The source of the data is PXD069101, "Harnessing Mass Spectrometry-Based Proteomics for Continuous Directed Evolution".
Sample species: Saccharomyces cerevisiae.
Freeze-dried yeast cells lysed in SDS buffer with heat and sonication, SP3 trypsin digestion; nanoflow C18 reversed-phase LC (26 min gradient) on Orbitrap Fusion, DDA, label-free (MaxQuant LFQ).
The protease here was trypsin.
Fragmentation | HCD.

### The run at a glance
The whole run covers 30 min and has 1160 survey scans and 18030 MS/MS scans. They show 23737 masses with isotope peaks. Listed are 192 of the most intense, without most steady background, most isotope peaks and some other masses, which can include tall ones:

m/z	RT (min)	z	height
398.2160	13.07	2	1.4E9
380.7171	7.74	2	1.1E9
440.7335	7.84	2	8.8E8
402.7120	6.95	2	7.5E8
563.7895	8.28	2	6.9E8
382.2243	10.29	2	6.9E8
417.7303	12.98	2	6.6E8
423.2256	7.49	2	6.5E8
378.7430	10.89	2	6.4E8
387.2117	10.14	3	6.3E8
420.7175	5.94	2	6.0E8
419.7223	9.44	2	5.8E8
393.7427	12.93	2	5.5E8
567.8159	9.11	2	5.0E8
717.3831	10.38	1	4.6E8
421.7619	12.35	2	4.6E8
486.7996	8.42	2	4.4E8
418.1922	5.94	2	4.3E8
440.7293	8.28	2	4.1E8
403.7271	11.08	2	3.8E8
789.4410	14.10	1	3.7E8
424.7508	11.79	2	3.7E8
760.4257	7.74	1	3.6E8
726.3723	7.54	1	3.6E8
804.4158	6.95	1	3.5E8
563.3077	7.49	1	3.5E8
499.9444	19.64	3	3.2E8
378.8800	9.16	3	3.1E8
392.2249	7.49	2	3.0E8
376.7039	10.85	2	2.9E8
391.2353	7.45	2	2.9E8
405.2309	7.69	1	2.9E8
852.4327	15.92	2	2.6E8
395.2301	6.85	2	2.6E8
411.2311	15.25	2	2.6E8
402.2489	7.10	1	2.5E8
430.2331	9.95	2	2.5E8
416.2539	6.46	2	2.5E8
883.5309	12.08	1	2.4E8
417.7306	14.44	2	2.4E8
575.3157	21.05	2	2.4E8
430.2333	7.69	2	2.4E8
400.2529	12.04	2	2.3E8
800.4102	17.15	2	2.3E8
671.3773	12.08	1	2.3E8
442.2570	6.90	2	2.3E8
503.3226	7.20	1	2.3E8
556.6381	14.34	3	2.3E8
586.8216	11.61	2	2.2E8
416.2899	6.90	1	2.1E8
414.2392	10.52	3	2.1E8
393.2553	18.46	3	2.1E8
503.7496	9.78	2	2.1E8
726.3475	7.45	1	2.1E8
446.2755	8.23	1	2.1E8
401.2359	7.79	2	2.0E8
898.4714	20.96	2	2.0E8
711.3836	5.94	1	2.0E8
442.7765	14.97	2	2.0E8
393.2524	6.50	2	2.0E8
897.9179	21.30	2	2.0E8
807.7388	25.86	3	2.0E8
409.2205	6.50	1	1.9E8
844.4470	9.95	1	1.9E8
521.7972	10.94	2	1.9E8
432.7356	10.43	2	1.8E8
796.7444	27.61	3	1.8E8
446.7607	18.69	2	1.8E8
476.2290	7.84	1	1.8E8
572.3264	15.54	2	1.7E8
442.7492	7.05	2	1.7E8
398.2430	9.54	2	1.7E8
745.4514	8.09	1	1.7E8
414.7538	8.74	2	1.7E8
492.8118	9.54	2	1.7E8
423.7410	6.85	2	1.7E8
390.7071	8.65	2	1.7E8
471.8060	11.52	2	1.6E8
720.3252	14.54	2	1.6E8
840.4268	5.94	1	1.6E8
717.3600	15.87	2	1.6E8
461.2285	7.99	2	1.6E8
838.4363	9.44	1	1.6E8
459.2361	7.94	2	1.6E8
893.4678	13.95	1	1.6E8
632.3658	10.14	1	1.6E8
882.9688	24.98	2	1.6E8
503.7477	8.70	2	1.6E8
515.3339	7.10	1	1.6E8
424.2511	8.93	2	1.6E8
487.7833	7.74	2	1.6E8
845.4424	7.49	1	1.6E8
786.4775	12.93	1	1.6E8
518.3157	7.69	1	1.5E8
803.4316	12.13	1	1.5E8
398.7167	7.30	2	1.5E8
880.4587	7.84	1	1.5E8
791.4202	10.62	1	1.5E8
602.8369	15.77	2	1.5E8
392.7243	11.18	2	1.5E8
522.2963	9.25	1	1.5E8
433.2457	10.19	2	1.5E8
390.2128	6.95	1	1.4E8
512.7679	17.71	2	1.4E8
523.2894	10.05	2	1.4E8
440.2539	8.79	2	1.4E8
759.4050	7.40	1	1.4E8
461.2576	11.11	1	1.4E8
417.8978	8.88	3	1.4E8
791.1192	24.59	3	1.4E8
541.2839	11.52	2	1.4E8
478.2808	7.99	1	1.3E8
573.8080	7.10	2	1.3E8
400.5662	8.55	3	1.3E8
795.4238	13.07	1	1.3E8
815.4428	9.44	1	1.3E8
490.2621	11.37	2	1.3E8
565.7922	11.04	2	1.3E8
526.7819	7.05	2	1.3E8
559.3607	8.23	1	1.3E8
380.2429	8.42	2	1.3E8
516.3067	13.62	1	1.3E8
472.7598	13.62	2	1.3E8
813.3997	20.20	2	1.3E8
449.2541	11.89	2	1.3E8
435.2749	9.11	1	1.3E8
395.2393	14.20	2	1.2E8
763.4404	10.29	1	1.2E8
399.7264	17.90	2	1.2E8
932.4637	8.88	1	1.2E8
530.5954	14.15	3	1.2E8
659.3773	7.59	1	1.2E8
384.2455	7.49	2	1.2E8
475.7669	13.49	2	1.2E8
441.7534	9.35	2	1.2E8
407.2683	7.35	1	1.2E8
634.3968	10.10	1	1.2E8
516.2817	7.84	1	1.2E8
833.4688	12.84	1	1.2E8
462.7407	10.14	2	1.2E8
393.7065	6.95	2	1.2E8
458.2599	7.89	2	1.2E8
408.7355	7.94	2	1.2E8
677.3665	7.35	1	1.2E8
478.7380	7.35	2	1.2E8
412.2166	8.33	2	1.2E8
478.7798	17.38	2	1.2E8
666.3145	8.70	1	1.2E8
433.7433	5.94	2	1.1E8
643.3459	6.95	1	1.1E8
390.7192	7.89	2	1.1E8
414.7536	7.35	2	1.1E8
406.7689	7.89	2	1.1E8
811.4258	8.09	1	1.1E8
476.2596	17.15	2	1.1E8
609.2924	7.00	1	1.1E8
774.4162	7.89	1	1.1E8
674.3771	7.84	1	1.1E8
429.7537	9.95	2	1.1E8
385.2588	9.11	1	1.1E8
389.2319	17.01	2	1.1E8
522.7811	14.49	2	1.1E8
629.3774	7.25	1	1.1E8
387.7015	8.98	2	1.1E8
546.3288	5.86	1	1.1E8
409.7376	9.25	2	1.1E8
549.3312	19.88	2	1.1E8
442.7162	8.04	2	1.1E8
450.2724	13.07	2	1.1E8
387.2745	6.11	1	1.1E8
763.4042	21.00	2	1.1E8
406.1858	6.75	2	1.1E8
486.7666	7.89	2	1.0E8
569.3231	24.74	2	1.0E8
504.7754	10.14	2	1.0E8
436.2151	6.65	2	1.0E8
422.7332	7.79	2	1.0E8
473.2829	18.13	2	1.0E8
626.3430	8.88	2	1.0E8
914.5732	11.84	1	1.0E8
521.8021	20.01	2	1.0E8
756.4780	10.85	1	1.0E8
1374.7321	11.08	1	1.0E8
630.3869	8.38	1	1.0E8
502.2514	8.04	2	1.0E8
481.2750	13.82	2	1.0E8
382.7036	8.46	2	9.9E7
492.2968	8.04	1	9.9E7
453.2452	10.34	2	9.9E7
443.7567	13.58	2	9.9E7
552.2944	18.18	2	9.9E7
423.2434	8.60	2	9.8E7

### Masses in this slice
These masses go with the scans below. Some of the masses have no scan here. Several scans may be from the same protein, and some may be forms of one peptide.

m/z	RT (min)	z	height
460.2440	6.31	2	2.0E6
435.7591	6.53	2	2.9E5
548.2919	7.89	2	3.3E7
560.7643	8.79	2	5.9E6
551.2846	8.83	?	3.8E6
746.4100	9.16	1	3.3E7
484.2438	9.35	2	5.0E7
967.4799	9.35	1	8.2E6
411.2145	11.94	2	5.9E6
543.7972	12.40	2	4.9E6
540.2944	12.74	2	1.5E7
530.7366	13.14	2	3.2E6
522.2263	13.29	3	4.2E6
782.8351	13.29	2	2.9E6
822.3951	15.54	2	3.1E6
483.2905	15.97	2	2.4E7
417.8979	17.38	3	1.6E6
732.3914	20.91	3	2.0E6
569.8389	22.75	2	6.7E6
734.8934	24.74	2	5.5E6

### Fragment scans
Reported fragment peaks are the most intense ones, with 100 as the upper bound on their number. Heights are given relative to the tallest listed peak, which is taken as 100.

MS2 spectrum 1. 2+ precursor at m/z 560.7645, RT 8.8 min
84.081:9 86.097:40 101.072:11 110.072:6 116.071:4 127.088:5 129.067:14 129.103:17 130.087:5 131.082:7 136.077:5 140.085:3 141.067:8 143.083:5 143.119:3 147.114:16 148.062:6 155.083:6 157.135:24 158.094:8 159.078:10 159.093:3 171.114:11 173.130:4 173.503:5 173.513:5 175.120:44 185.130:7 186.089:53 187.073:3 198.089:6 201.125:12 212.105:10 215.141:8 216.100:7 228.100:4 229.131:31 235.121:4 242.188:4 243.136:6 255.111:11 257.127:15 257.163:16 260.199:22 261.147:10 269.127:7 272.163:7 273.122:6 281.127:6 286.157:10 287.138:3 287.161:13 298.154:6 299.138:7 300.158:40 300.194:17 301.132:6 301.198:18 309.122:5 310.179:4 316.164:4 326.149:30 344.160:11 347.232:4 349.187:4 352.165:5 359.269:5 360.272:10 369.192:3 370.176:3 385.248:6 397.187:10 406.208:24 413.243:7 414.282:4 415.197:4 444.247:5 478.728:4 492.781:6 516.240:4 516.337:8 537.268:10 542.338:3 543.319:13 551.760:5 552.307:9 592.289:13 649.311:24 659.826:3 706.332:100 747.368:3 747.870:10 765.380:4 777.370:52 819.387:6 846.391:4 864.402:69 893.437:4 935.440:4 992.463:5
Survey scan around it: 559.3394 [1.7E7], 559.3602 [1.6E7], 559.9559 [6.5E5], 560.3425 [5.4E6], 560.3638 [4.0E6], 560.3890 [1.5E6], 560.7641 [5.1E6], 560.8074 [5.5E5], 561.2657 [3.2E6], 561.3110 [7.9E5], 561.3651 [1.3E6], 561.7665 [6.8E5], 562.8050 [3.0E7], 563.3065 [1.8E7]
Labelled peaks: 101.072 -> a2 | 129.067 -> b2 | 131.082 -> int. AS-CO | 141.067 -> int. AS-H2O | 158.094 -> a3 | 159.078 -> int. AS | 159.093 -> W immonium | 175.120 -> y1 | 186.089 -> b3 | 198.089 -> int. GAS-H2O | 216.100 -> int. GAS | 229.131 -> a4 | 257.127 -> b4 | 273.122 -> int. GGAS | 287.138 -> int. GASA | 301.132 -> int. GGW | 316.164 -> a5 | 326.149 -> b5-H2O | 344.160 -> b5 | 349.187 -> y3 | 397.187 -> b6-H2O | 406.208 -> y4 | 415.197 -> b6 | 516.240 -> y12-H2O++ | 551.760 -> prec-H2O++ | 592.289 -> y5 | 649.311 -> y6 | 706.332 -> y7 | 777.370 -> y8 | 846.391 -> y9-H2O | 864.402 -> y9 | 935.440 -> y10 | 992.463 -> y11
Peptide matches:
1) AGGASAGGWGSSR, 99%

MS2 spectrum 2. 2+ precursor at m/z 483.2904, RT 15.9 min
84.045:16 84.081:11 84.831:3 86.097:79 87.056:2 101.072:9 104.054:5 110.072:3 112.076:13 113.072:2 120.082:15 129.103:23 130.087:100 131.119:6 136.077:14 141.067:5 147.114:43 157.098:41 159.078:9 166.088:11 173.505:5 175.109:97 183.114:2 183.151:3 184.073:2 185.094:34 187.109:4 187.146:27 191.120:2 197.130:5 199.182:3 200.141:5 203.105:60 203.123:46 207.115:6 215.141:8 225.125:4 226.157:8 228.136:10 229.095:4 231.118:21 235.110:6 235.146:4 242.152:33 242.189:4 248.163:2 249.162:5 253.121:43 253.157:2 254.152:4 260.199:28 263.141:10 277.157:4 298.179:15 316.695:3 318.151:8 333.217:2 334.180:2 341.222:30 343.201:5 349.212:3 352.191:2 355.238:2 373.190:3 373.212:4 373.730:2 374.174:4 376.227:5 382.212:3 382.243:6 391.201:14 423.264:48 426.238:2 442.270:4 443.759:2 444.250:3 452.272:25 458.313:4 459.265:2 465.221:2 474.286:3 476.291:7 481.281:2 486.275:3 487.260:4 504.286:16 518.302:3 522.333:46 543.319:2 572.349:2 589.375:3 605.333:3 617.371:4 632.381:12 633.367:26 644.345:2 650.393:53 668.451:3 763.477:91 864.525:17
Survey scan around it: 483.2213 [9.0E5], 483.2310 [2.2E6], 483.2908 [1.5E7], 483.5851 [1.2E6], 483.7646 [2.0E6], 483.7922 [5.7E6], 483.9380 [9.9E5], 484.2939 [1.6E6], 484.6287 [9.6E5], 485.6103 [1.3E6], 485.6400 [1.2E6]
Labelled peaks: 84.081 -> K-NH3 immonium | 86.097 -> L/I immonium | 87.056 -> N immonium | 129.103 -> y1-H2O | 130.087 -> y1-NH3 | 136.077 -> Y immonium | 147.114 -> y1 | 187.146 -> a2 | 197.130 -> b2-H2O | 215.141 -> b2 | 242.189 -> y2-H2O | 260.199 -> y2 | 341.222 -> int. LNL | 376.227 -> y6++ | 423.264 -> y3 | 442.270 -> b4 | 474.286 -> prec-H2O++ | 543.319 -> b5 | 864.525 -> y7
Peptide matches:
1) TLNLTYIK, 40%
2) TNLLTYIK, 35%
3) other, 25%
The order of two neighbouring residues is in doubt.

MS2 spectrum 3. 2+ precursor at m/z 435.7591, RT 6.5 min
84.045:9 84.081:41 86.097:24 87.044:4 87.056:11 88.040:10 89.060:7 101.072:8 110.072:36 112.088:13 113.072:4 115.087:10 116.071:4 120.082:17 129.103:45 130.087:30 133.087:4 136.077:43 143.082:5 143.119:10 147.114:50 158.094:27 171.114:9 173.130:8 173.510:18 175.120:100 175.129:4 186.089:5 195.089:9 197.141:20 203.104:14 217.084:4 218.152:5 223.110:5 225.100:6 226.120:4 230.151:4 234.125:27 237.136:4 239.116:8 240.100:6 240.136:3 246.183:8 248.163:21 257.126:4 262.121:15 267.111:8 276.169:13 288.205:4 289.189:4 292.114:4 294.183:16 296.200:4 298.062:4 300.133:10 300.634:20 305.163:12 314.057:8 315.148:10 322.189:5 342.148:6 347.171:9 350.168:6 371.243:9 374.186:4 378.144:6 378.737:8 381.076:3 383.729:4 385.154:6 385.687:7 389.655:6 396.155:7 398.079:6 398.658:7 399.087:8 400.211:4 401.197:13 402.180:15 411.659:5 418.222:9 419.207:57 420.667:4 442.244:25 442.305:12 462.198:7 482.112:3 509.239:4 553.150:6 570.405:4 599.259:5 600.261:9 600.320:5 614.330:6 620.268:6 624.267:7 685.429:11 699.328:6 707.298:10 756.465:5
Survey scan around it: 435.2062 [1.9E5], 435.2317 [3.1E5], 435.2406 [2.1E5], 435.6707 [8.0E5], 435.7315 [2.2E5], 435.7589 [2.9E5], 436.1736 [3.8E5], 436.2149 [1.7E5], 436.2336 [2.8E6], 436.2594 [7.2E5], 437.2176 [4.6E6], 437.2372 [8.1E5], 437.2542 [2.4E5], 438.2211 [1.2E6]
Labelled peaks: 84.081 -> K-NH3 immonium | 87.056 -> a1 | 88.040 -> D immonium | 129.103 -> y1-H2O | 130.087 -> y1-NH3 | 147.114 -> y1 | 158.094 -> a2 | 186.089 -> b2 | 246.183 -> y2 | 378.737 -> y7++ | 442.305 -> y4 | 509.239 -> b5-NH3 | 570.405 -> y5 | 685.429 -> y6 | 756.465 -> y7
Peptide matches:
1) NADKPVVK, 90%

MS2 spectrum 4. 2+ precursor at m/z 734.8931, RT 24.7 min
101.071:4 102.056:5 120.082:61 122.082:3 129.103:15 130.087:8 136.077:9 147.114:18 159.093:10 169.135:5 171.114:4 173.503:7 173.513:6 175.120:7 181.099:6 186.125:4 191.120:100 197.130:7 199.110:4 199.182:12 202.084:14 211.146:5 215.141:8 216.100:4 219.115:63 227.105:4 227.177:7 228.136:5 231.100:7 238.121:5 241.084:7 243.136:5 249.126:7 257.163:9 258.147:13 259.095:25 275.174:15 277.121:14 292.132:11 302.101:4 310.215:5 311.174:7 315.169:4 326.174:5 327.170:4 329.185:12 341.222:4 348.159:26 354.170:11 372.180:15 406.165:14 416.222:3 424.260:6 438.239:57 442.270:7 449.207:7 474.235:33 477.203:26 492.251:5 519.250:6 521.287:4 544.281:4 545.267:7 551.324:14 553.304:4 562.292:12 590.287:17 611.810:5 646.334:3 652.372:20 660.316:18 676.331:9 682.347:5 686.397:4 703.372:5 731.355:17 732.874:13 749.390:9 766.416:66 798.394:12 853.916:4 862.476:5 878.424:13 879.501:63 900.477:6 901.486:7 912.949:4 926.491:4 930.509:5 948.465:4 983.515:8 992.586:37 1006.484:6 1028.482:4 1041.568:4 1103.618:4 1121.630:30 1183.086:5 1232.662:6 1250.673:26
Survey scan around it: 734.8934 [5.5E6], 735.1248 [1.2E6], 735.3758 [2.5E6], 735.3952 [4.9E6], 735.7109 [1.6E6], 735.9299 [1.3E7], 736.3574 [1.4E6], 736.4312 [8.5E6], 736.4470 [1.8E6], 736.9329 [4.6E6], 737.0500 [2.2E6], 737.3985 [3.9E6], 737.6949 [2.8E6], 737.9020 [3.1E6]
Labelled peaks: 101.071 -> Q immonium | 102.056 -> E immonium | 120.082 -> F immonium | 129.103 -> y1-H2O | 130.087 -> y1-NH3 | 136.077 -> Y immonium | 147.114 -> y1 | 191.120 -> a2 | 197.130 -> int. TI-H2O | 199.182 -> int. LI-CO | 215.141 -> int. TI | 216.100 -> int. NT | 219.115 -> b2 | 227.177 -> int. LI | 228.136 -> int. IN | 231.100 -> int. EE-CO | 241.084 -> int. EE-H2O | 243.136 -> int. EL | 249.126 -> int. FE-CO | 257.163 -> y2-H2O | 258.147 -> y2-NH3 | 259.095 -> int. EE | 275.174 -> y2 | 277.121 -> int. FE | 292.132 -> int. YQ | 311.174 -> int. INT-H2O | 329.185 -> int. INT | 341.222 -> int. LIN | 348.159 -> b3 | 354.170 -> int. EEL-H2O | 372.180 -> int. EEL | 406.165 -> int. FEE | 438.239 -> y3 | 442.270 -> int. LINT | 449.207 -> a4 | 477.203 -> b4 | 492.251 -> int. NTIY | 519.250 -> int. FEEL | 551.324 -> y4 | 562.292 -> a5 | 590.287 -> b5 | 652.372 -> y5 | 703.372 -> b6 | 749.390 -> y6-NH3 | 766.416 -> y6 | 862.476 -> y7-NH3 | 879.501 -> y7 | 992.586 -> y8 | 1103.618 -> y9-H2O | 1121.630 -> y9 | 1232.662 -> y10-H2O | 1250.673 -> y10
Peptide matches:
1) AFEELINTIYQK, 99%

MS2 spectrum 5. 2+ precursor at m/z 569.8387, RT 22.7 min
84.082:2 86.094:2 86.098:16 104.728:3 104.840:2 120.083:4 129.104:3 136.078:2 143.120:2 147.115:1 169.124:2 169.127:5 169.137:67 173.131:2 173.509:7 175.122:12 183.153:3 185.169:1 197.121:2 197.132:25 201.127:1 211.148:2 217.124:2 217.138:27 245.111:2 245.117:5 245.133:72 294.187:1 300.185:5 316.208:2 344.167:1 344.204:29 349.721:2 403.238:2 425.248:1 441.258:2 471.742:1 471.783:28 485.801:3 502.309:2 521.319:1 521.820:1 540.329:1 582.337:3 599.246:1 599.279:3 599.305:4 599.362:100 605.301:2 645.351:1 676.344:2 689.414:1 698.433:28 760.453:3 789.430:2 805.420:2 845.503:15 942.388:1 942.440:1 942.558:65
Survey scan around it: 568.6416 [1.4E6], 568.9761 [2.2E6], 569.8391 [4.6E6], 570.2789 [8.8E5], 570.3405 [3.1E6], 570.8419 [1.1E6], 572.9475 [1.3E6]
Labelled peaks: 86.098 -> L/I immonium | 120.083 -> F immonium | 169.137 -> a2 | 175.122 -> y1 | 197.132 -> b2 | 217.138 -> int. PF-CO | 245.133 -> int. PF | 294.187 -> b3 | 300.185 -> y5++ | 344.204 -> int. VPF | 349.721 -> y6++ | 403.238 -> y3 | 425.248 -> int. PVLD | 441.258 -> b4 | 471.783 -> y8++ | 502.309 -> y4 | 521.319 -> y9++ | 521.820 -> y9++ isotope | 540.329 -> b5 | 582.337 -> y5-NH3 | 599.362 -> y5 | 698.433 -> y6 | 845.503 -> y7 | 942.558 -> y8
Peptide matches:
1) PVPFVPVLDR, 99%

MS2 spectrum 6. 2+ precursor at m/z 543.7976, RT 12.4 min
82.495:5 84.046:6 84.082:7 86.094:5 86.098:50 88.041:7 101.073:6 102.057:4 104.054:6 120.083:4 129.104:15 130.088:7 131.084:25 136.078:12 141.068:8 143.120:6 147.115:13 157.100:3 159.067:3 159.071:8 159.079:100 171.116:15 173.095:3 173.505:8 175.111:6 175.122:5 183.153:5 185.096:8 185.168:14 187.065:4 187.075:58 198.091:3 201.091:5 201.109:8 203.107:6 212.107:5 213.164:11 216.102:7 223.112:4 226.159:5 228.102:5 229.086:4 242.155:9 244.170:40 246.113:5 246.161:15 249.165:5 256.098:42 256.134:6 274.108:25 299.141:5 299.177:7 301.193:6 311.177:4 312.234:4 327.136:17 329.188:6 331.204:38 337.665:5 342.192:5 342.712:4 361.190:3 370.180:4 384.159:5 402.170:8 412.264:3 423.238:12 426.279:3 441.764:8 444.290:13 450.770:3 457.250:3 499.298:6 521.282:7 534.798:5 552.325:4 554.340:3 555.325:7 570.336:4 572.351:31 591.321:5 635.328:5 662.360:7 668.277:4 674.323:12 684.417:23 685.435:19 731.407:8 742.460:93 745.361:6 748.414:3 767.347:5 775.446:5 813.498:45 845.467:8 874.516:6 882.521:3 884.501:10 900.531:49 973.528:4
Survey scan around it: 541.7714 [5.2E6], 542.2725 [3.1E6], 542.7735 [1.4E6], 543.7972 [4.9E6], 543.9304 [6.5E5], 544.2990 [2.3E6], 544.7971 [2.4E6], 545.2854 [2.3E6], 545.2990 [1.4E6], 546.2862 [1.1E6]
Labelled peaks: 84.046 -> E-H2O immonium | 84.082 -> K-NH3 immonium | 86.098 -> L/I immonium | 101.073 -> Q immonium | 102.057 -> E immonium | 129.104 -> y1-H2O | 130.088 -> y1-NH3 | 147.115 -> y1 | 226.159 -> y2-H2O | 244.170 -> y2 | 299.177 -> int. QGI | 311.177 -> int. LNT-H2O | 327.136 -> b3-H2O | 329.188 -> int. LNT | 384.159 -> b4-H2O | 402.170 -> b4 | 412.264 -> int. QGIL | 534.798 -> prec-H2O++ | 554.340 -> y5-H2O | 555.325 -> y5-NH3 | 572.351 -> y5 | 685.435 -> y6 | 742.460 -> y7
Peptide matches:
1) SEQGILNTPK, 99%
Likely co-fragmented peptide: IGAPLNPNYK (2+, m/z 543.80): 171.116 -> b2 | 242.155 -> b3 | 521.282 -> y4 | 635.328 -> y5 | 748.414 -> y6 | 845.467 -> y7 | 973.528 -> y9

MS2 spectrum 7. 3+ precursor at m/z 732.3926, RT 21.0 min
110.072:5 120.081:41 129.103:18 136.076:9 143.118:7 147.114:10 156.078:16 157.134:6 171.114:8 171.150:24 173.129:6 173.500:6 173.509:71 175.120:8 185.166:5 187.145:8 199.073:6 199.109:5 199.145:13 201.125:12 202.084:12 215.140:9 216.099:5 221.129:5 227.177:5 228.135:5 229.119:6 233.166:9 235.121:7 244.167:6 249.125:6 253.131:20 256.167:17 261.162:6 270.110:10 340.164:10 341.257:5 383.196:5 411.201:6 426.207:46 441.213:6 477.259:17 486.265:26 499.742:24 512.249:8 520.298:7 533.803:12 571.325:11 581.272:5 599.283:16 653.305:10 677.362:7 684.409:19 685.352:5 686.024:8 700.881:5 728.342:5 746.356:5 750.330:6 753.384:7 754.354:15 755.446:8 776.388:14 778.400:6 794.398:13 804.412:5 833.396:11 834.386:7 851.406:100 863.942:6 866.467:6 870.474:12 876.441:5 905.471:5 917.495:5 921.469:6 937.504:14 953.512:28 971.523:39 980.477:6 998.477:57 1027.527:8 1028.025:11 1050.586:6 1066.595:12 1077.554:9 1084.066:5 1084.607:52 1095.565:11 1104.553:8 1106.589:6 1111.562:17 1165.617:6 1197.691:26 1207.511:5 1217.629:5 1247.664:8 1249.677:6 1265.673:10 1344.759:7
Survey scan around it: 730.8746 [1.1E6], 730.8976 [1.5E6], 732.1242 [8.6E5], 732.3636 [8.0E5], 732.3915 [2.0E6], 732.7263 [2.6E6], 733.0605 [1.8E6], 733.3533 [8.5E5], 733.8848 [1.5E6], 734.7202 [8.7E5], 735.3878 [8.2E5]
Labelled peaks: 110.072 -> H immonium | 120.081 -> F immonium | 156.078 -> y1 | 171.114 -> int. PT-CO | 173.129 -> int. TV-CO | 187.145 -> int. TL-CO | 199.109 -> int. PT | 201.125 -> int. TV | 215.140 -> int. TL | 216.099 -> int. NT | 227.177 -> int. LI | 233.166 -> int. IF-CO | 235.121 -> y2-H2O | 253.131 -> y2 | 261.162 -> int. IF | 340.164 -> y3 | 411.201 -> y4 | 426.207 -> y8++ | 441.213 -> int. PTNQ | 477.259 -> b9-H2O++ | 486.265 -> b9++ | 499.742 -> y9++ | 512.249 -> int. PTNQA | 533.803 -> b10-H2O++ | 571.325 -> b5 | 599.283 -> int. PTNQAS | 653.305 -> y6 | 684.409 -> b6 | 754.354 -> y7 | 755.446 -> b7 | 804.412 -> y15-NH3++ | 833.396 -> y8-H2O | 834.386 -> y8-NH3 | 851.406 -> y8 | 870.474 -> b8 | 953.512 -> b9-H2O | 971.523 -> b9 | 998.477 -> y9 | 1066.595 -> b10-H2O | 1084.607 -> b10 | 1111.562 -> y10 | 1197.691 -> b11 | 1344.759 -> b12
Peptide matches:
1) KQNTVIADTLIFPTNQASPH, 99%

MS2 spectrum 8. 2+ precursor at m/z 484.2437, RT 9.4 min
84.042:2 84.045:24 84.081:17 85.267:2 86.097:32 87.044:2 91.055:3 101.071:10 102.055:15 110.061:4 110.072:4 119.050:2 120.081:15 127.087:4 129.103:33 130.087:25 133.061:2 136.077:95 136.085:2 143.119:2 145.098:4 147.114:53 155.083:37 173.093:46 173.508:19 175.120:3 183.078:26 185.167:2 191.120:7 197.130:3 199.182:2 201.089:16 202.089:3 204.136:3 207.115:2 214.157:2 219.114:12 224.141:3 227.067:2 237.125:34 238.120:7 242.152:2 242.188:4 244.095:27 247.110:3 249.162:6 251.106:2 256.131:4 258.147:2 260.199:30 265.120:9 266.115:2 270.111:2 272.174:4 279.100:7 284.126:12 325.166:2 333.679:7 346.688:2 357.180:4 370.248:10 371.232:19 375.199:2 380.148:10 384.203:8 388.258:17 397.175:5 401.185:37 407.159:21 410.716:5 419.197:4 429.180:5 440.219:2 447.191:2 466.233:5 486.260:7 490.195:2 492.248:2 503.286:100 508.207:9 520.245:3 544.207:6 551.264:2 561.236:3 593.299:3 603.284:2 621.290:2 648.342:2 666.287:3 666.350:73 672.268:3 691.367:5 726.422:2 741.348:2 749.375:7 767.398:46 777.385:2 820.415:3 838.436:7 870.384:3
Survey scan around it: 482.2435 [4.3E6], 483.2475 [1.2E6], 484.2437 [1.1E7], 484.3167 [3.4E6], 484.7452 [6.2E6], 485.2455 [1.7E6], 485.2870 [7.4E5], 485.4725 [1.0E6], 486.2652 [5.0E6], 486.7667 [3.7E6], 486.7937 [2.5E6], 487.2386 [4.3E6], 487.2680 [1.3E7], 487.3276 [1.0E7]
Labelled peaks: 84.045 -> E-H2O immonium | 84.081 -> K-NH3 immonium | 86.097 -> L/I immonium | 101.071 -> Q immonium | 102.055 -> a1 | 129.103 -> y1-H2O | 130.087 -> y1-NH3 | 136.077 -> Y immonium | 147.114 -> y1 | 173.093 -> a2 | 183.078 -> b2-H2O | 201.089 -> b2 | 214.157 -> int. QI-CO | 237.125 -> int. TY-CO | 242.152 -> int. QI | 242.188 -> y2-H2O | 244.095 -> int. DQ | 247.110 -> int. TY-H2O | 251.106 -> int. YD-CO | 260.199 -> y2 | 265.120 -> int. TY | 279.100 -> int. YD | 284.126 -> b3-H2O | 325.166 -> y5-NH3++ | 333.679 -> y5++ | 357.180 -> int. DQI | 370.248 -> y3-H2O | 371.232 -> y3-NH3 | 375.199 -> y6-H2O++ | 380.148 -> int. TYD | 384.203 -> y6++ | 388.258 -> y3 | 407.159 -> int. YDQ | 410.716 -> y7-H2O++ | 447.191 -> b4-H2O | 486.260 -> y4-NH3 | 503.286 -> y4 | 508.207 -> int. TYDQ | 520.245 -> int. YDQI | 648.342 -> y5-H2O | 666.350 -> y5 | 767.398 -> y6 | 838.436 -> y7
Peptide matches:
1) EATYDQIK, 99%

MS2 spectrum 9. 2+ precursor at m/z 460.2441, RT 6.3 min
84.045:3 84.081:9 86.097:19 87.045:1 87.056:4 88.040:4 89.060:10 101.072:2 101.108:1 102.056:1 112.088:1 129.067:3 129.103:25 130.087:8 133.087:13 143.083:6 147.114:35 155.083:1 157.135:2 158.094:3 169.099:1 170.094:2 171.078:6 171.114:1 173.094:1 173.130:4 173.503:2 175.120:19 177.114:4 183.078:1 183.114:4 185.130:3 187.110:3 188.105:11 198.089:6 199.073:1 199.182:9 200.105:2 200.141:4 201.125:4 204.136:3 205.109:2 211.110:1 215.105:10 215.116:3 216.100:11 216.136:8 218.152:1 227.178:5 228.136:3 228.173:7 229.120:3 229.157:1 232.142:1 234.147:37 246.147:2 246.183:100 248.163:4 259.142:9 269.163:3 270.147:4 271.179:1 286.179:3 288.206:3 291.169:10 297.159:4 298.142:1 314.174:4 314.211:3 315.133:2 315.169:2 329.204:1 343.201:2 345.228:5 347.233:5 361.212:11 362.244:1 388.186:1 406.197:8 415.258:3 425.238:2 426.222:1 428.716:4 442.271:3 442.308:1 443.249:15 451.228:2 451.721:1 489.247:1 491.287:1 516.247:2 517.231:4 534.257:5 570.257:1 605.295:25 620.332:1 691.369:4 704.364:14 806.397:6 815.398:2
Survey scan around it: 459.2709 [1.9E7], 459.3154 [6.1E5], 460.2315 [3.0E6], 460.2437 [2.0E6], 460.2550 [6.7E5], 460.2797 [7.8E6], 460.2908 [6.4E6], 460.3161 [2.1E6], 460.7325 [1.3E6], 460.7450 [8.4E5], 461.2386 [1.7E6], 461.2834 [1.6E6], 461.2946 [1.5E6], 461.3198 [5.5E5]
Labelled peaks: 84.045 -> E-H2O immonium | 84.081 -> K-NH3 immonium | 86.097 -> L/I immonium | 88.040 -> D immonium | 101.108 -> K immonium | 102.056 -> E immonium | 129.103 -> y1-H2O | 130.087 -> y1-NH3 | 147.114 -> y1 | 201.125 -> a2 | 211.110 -> b2-H2O | 229.120 -> b2 | 246.147 -> y4++ | 362.244 -> y3 | 491.287 -> y4 | 620.332 -> y5 | 691.369 -> y6 | 806.397 -> y7
Peptide matches:
1) IDAEESKK, 85%
2) other, 15%

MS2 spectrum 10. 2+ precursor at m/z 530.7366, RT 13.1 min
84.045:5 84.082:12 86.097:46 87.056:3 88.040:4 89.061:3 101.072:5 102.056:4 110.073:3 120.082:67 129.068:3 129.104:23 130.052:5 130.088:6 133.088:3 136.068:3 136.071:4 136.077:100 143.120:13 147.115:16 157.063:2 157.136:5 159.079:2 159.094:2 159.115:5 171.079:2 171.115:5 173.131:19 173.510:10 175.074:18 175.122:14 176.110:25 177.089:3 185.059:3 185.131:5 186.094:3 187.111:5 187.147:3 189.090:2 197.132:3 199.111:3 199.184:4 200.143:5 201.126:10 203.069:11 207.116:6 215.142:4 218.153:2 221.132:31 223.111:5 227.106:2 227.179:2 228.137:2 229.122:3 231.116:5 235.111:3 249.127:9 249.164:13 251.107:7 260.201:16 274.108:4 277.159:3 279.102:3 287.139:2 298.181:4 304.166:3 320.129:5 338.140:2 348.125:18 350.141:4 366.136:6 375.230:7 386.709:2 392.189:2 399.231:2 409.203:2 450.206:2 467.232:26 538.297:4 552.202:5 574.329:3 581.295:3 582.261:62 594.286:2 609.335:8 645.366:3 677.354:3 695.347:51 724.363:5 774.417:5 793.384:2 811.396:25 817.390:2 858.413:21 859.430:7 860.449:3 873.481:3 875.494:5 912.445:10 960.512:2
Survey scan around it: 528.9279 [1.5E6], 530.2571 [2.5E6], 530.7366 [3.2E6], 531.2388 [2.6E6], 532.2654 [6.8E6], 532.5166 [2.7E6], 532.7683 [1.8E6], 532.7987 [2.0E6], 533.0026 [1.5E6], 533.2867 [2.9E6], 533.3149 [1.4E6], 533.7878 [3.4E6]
Labelled peaks: 84.045 -> E-H2O immonium | 86.097 -> L/I immonium | 88.040 -> a1 | 102.056 -> E immonium | 136.077 -> Y immonium | 175.074 -> a2 | 175.122 -> y1 | 185.059 -> b2-H2O | 201.126 -> int. ID-CO | 203.069 -> b2 | 223.111 -> int. SY-CO | 229.122 -> int. ID | 249.164 -> int. YI-CO | 251.107 -> int. SY | 277.159 -> int. YI | 279.102 -> int. DY | 287.139 -> y2-NH3 | 304.166 -> y2 | 338.140 -> a3 | 348.125 -> b3-H2O | 366.136 -> b3 | 392.189 -> int. YID | 450.206 -> y3-NH3 | 467.232 -> y3 | 582.261 -> y4 | 695.347 -> y5 | 858.413 -> y6
Peptide matches:
1) DSYIDYER, 99%

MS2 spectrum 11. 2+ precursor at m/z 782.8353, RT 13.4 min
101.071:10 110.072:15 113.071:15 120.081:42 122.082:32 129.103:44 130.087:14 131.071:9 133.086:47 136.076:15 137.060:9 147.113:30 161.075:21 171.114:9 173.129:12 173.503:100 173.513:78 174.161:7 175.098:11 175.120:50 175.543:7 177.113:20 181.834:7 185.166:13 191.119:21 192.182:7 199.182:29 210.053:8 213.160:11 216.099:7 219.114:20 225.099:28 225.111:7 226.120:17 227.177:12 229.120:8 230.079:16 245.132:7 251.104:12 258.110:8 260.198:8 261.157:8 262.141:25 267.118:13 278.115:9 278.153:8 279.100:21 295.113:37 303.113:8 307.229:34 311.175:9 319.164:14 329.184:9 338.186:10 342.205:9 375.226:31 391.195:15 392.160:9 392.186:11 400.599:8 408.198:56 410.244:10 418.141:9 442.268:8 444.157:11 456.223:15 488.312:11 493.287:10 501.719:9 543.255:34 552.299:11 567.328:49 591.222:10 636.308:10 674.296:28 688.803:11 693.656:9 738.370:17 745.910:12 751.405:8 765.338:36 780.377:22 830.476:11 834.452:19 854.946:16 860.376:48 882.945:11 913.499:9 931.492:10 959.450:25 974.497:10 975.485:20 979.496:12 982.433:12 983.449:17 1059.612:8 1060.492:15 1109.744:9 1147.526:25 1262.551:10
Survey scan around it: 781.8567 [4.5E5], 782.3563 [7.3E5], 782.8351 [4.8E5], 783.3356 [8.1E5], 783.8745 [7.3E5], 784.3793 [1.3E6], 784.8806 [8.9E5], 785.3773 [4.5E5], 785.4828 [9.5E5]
Labelled peaks: 110.072 -> H immonium | 129.103 -> y1-H2O | 130.087 -> y1-NH3 | 147.113 -> y1 | 161.075 -> a2 | 262.141 -> y2 | 303.113 -> b3 | 319.164 -> y3 | 418.141 -> b4 | 456.223 -> y4 | 543.255 -> y5 | 674.296 -> y6 | 688.803 -> y12++ | 860.376 -> y7 | 959.450 -> y8 | 1060.492 -> y9 | 1147.526 -> y10 | 1262.551 -> y11
Peptide matches:
1) GMNDSTVWMSHGDK, 99%

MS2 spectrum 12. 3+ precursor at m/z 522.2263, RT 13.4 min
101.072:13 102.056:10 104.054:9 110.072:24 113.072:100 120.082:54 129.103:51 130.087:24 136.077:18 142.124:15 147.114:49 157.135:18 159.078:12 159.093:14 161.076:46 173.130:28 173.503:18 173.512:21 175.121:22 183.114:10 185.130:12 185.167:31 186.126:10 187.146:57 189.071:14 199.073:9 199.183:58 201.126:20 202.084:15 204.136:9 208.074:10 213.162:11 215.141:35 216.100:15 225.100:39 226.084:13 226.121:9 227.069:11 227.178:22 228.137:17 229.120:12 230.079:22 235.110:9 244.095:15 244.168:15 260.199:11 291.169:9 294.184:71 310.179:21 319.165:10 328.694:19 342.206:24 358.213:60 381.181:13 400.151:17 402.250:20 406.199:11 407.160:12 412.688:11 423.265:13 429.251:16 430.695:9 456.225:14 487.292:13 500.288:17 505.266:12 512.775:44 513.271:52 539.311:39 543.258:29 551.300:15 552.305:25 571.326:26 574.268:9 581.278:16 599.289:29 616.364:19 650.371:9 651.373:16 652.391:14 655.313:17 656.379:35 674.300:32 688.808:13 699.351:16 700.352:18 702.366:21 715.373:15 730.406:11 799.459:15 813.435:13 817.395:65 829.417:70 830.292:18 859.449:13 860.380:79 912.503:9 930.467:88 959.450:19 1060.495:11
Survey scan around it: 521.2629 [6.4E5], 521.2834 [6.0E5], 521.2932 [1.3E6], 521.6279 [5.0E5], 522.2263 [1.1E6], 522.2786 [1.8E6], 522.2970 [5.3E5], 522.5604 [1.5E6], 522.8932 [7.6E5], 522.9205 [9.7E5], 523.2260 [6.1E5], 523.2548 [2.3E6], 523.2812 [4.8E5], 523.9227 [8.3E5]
The same neutral mass as scan 11, in a different charge state and at about the same time. Recurring here: that scan's y3, y4, y5, y6, y7, y8, y9 and y12++.
Labelled peaks: 104.054 -> M immonium | 110.072 -> H immonium | 129.103 -> y1-H2O | 130.087 -> y1-NH3 | 147.114 -> y1 | 159.093 -> W immonium | 161.076 -> a2 | 189.071 -> b2 | 319.165 -> y3 | 430.695 -> y7++ | 456.225 -> y4 | 543.258 -> y5 | 574.268 -> y10++ | 674.300 -> y6 | 688.808 -> y12++ | 860.380 -> y7 | 959.450 -> y8 | 1060.495 -> y9
Peptide matches:
1) GMNDSTVWMSHGDK, 99%

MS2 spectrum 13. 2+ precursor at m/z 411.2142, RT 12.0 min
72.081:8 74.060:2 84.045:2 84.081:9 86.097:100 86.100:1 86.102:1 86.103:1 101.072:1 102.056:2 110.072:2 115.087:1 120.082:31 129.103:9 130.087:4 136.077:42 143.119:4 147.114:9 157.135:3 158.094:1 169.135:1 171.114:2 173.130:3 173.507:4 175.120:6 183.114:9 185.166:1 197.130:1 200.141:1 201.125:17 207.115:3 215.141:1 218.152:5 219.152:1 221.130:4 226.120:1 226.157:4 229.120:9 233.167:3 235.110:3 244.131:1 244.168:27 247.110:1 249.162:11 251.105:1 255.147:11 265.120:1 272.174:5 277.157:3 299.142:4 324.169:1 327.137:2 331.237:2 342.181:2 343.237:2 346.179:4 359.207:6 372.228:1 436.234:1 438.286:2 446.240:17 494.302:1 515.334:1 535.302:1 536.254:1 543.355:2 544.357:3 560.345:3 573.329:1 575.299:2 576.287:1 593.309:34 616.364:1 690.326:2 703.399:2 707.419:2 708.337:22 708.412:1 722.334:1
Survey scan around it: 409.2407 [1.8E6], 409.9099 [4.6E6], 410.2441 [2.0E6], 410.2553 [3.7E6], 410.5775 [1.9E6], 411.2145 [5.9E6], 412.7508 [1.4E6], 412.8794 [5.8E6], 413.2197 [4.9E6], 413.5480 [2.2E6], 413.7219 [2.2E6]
Labelled peaks: 86.097 -> L/I immonium | 120.082 -> F immonium | 158.094 -> y1-NH3 | 175.120 -> y1 | 201.125 -> a2 | 207.115 -> int. FS-CO | 229.120 -> b2 | 235.110 -> int. FS | 255.147 -> y2-NH3 | 272.174 -> y2 | 342.181 -> y3-NH3 | 359.207 -> y3 | 446.240 -> y4 | 575.299 -> y5-H2O | 576.287 -> y5-NH3 | 593.309 -> y5 | 690.326 -> y6-H2O | 708.337 -> y6
Peptide matches:
1) LDFSSPR, 99%

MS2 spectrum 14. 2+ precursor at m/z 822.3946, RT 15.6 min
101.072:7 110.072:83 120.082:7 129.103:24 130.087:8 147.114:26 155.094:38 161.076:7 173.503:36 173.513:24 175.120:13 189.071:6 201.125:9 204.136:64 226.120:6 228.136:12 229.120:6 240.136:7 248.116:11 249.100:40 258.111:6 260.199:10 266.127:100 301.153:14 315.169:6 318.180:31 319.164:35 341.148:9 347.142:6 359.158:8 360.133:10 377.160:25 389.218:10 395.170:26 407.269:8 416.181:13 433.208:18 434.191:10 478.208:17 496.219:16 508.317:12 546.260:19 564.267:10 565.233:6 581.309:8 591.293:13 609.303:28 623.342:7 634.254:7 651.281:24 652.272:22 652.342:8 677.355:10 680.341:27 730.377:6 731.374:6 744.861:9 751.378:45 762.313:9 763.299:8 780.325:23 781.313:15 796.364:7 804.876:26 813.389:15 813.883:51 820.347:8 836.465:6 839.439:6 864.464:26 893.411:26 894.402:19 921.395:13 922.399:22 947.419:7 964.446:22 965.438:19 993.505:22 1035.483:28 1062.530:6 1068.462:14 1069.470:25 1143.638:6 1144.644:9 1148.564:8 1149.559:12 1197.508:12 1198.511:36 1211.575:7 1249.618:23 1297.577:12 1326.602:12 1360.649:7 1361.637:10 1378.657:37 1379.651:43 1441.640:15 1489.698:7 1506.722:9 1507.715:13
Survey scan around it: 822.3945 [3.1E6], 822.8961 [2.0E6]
Labelled peaks: 101.072 -> Q immonium | 110.072 -> H immonium | 129.103 -> y1-H2O | 130.087 -> y1-NH3 | 147.114 -> y1 | 204.136 -> y2 | 248.116 -> b2-H2O | 249.100 -> b2-NH3 | 258.111 -> int. QE | 266.127 -> b2 | 301.153 -> y3-NH3 | 318.180 -> y3 | 341.148 -> int. QET-H2O | 359.158 -> int. QET | 377.160 -> b3-H2O | 395.170 -> b3 | 416.181 -> y4-NH3 | 433.208 -> y4 | 478.208 -> b4-H2O | 496.219 -> b4 | 581.309 -> a5 | 591.293 -> b5-H2O | 609.303 -> b5 | 634.254 -> y6-NH3 | 651.281 -> y6 | 652.342 -> a6 | 680.341 -> b6 | 744.861 -> y14-H2O++ | 751.378 -> b7 | 762.313 -> y7-H2O | 763.299 -> y7-NH3 | 780.325 -> y7 | 813.389 -> prec-H2O++ | 813.883 -> prec-NH3++ | 836.465 -> a8 | 864.464 -> b8 | 893.411 -> y8 | 947.419 -> y9-NH3 | 964.446 -> y9 | 993.505 -> b9 | 1035.483 -> y10 | 1062.530 -> b10-H2O | 1148.564 -> y11 | 1211.575 -> b11 | 1249.618 -> y12 | 1326.602 -> b12 | 1360.649 -> y13-H2O | 1361.637 -> y13-NH3 | 1378.657 -> y13 | 1379.651 -> y13 isotope | 1489.698 -> y14-NH3 | 1506.722 -> y14 | 1507.715 -> y14 isotope
Peptide matches:
1) HQETLAAIESMDNGK, 99%

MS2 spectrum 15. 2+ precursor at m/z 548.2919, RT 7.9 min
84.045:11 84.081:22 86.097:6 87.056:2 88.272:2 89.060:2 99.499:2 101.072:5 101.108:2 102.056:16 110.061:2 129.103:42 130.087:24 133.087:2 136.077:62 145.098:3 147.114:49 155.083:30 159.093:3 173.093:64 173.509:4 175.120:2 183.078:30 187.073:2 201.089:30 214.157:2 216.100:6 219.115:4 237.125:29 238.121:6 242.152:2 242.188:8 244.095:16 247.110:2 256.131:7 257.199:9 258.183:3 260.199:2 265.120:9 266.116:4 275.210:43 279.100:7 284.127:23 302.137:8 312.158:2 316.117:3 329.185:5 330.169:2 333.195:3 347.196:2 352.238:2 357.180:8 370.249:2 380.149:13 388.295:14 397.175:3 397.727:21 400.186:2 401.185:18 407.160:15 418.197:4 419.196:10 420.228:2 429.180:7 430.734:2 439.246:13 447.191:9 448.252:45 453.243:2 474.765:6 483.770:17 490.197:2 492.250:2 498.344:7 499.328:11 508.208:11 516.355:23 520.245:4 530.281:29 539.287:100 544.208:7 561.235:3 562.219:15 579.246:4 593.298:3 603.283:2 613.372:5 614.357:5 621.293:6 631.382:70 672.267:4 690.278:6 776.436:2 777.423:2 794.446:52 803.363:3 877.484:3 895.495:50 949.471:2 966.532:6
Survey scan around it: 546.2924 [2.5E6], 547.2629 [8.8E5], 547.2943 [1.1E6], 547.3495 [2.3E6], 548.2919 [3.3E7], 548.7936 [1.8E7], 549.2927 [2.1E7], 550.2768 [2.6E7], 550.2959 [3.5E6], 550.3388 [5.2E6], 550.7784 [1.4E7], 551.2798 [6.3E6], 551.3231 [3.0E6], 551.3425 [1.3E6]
Against scan 8, this peptide measures about 128.10 Da heavier. The peaks in common include scan 8's b2 and y1. Moved by the same mass, divided by the ion's charge: scan 8's y2 to 388.295 (y3 here), y3 to 516.355 (y4 here), y4 to 631.382 (y5 here), y5 to 794.446 (y6 here), y5++ to 397.727 (y6++ here).
Labelled peaks: 84.045 -> E-H2O immonium | 84.081 -> K-NH3 immonium | 86.097 -> L/I immonium | 101.072 -> Q immonium | 101.108 -> K immonium | 102.056 -> a1 | 129.103 -> y1-H2O | 130.087 -> y1-NH3 | 136.077 -> Y immonium | 147.114 -> y1 | 173.093 -> a2 | 183.078 -> b2-H2O | 201.089 -> b2 | 214.157 -> int. QI-CO | 216.100 -> int. DQ-CO | 237.125 -> int. TY-CO | 242.152 -> int. QI | 242.188 -> int. IK | 244.095 -> int. DQ | 247.110 -> int. TY-H2O | 257.199 -> y2-H2O | 258.183 -> y2-NH3 | 265.120 -> int. TY | 275.210 -> y2 | 279.100 -> int. YD | 284.127 -> b3-H2O | 302.137 -> b3 | 357.180 -> int. DQI | 370.249 -> int. QIK | 380.149 -> int. TYD | 388.295 -> y3 | 397.727 -> y6++ | 407.160 -> int. YDQ | 439.246 -> y7-H2O++ | 447.191 -> b4-H2O | 448.252 -> y7++ | 474.765 -> y8-H2O++ | 483.770 -> y8++ | 498.344 -> y4-H2O | 499.328 -> y4-NH3 | 508.208 -> int. TYDQ | 516.355 -> y4 | 520.245 -> int. YDQI | 539.287 -> prec-H2O++ | 562.219 -> b5-H2O | 613.372 -> y5-H2O | 614.357 -> y5-NH3 | 631.382 -> y5 | 690.278 -> b6-H2O | 776.436 -> y6-H2O | 777.423 -> y6-NH3 | 794.446 -> y6 | 803.363 -> b7-H2O | 877.484 -> y7-H2O | 895.495 -> y7 | 949.471 -> b8 | 966.532 -> y8
Peptide matches:
1) EATYDQIKK, 99%

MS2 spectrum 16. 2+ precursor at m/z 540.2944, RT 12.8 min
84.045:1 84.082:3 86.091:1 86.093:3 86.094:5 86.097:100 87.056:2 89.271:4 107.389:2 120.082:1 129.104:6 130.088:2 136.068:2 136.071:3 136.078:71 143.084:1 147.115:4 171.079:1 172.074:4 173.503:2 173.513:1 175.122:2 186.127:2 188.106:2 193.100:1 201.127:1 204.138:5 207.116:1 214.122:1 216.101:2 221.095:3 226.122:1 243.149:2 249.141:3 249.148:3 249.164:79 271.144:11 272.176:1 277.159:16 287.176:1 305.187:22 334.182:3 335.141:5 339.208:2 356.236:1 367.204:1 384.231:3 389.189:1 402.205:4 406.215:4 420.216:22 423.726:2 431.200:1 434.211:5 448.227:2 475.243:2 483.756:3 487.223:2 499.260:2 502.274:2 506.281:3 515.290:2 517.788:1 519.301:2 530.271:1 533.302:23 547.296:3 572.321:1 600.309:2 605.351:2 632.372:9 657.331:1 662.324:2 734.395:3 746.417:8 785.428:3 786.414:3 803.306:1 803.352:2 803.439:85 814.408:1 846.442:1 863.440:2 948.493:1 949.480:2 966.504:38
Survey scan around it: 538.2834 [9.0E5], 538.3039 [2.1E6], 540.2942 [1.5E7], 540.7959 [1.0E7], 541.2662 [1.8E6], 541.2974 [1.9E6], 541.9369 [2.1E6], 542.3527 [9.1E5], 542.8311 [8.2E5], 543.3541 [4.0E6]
Labelled peaks: 84.082 -> K-NH3 immonium | 86.097 -> L/I immonium | 87.056 -> N immonium | 129.104 -> y1-H2O | 130.088 -> y1-NH3 | 136.078 -> Y immonium | 147.115 -> y1 | 172.074 -> int. GN | 186.127 -> y2-H2O | 193.100 -> int. YG-CO | 204.138 -> y2 | 214.122 -> int. NV | 221.095 -> int. YG | 249.164 -> a2 | 271.144 -> int. GNV | 277.159 -> b2 | 287.176 -> y3-H2O | 305.187 -> y3 | 334.182 -> b3 | 335.141 -> int. YGN | 384.231 -> int. GNVI | 402.205 -> y4-H2O | 420.216 -> y4 | 431.200 -> b4-NH3 | 434.211 -> int. YGNV | 448.227 -> b4 | 475.243 -> y9-NH3++ | 483.756 -> y9++ | 515.290 -> y5-H2O | 519.301 -> a5 | 530.271 -> b5-NH3 | 533.302 -> y5 | 547.296 -> b5 | 632.372 -> y6 | 746.417 -> y7 | 785.428 -> y8-H2O | 786.414 -> y8-NH3 | 803.439 -> y8 | 948.493 -> y9-H2O | 949.480 -> y9-NH3 | 966.504 -> y9
Peptide matches:
1) IYGNVIDTGK, 99%

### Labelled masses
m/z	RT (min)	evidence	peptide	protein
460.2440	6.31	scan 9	IDAEESKK	YPT7
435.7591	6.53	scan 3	NADKPVVK	GCN1
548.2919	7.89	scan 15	EATYDQIKK	TDH1
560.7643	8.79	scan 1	AGGASAGGWGSSR	DED1
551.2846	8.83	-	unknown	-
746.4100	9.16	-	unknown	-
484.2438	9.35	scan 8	EATYDQIK	TDH1
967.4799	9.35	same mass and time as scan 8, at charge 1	EATYDQIK	TDH1
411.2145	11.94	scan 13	LDFSSPR	NSR1
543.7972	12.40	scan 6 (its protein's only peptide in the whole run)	SEQGILNTPK	SFB2 (rests on one peptide)
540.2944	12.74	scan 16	IYGNVIDTGK	ALD5
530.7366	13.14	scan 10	DSYIDYER	VTC3
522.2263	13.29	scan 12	GMNDSTVWMSHGDK	GUA1
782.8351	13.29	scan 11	GMNDSTVWMSHGDK	GUA1
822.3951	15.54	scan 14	HQETLAAIESMDNGK	ALD5
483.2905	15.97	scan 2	TLNLTYIK (only a guess)	-
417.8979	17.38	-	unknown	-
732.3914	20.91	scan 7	KQNTVIADTLIFPTNQASPH	YMR226C
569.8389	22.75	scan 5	PVPFVPVLDR	FAS1
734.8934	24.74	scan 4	AFEELINTIYQK	YPT31

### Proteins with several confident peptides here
- Scans 8 and 15: 2 peptides of Glyceraldehyde-3-phosphate dehydrogenase 1 (TDH1, P00360). These scans cover residues 250-258 of its 332 residues.
- Scans 14 and 16: 2 peptides of Aldehyde dehydrogenase 5, mitochondrial (ALD5, P40047). These scans cover residues 120-134 and 160-169 of its 520 residues.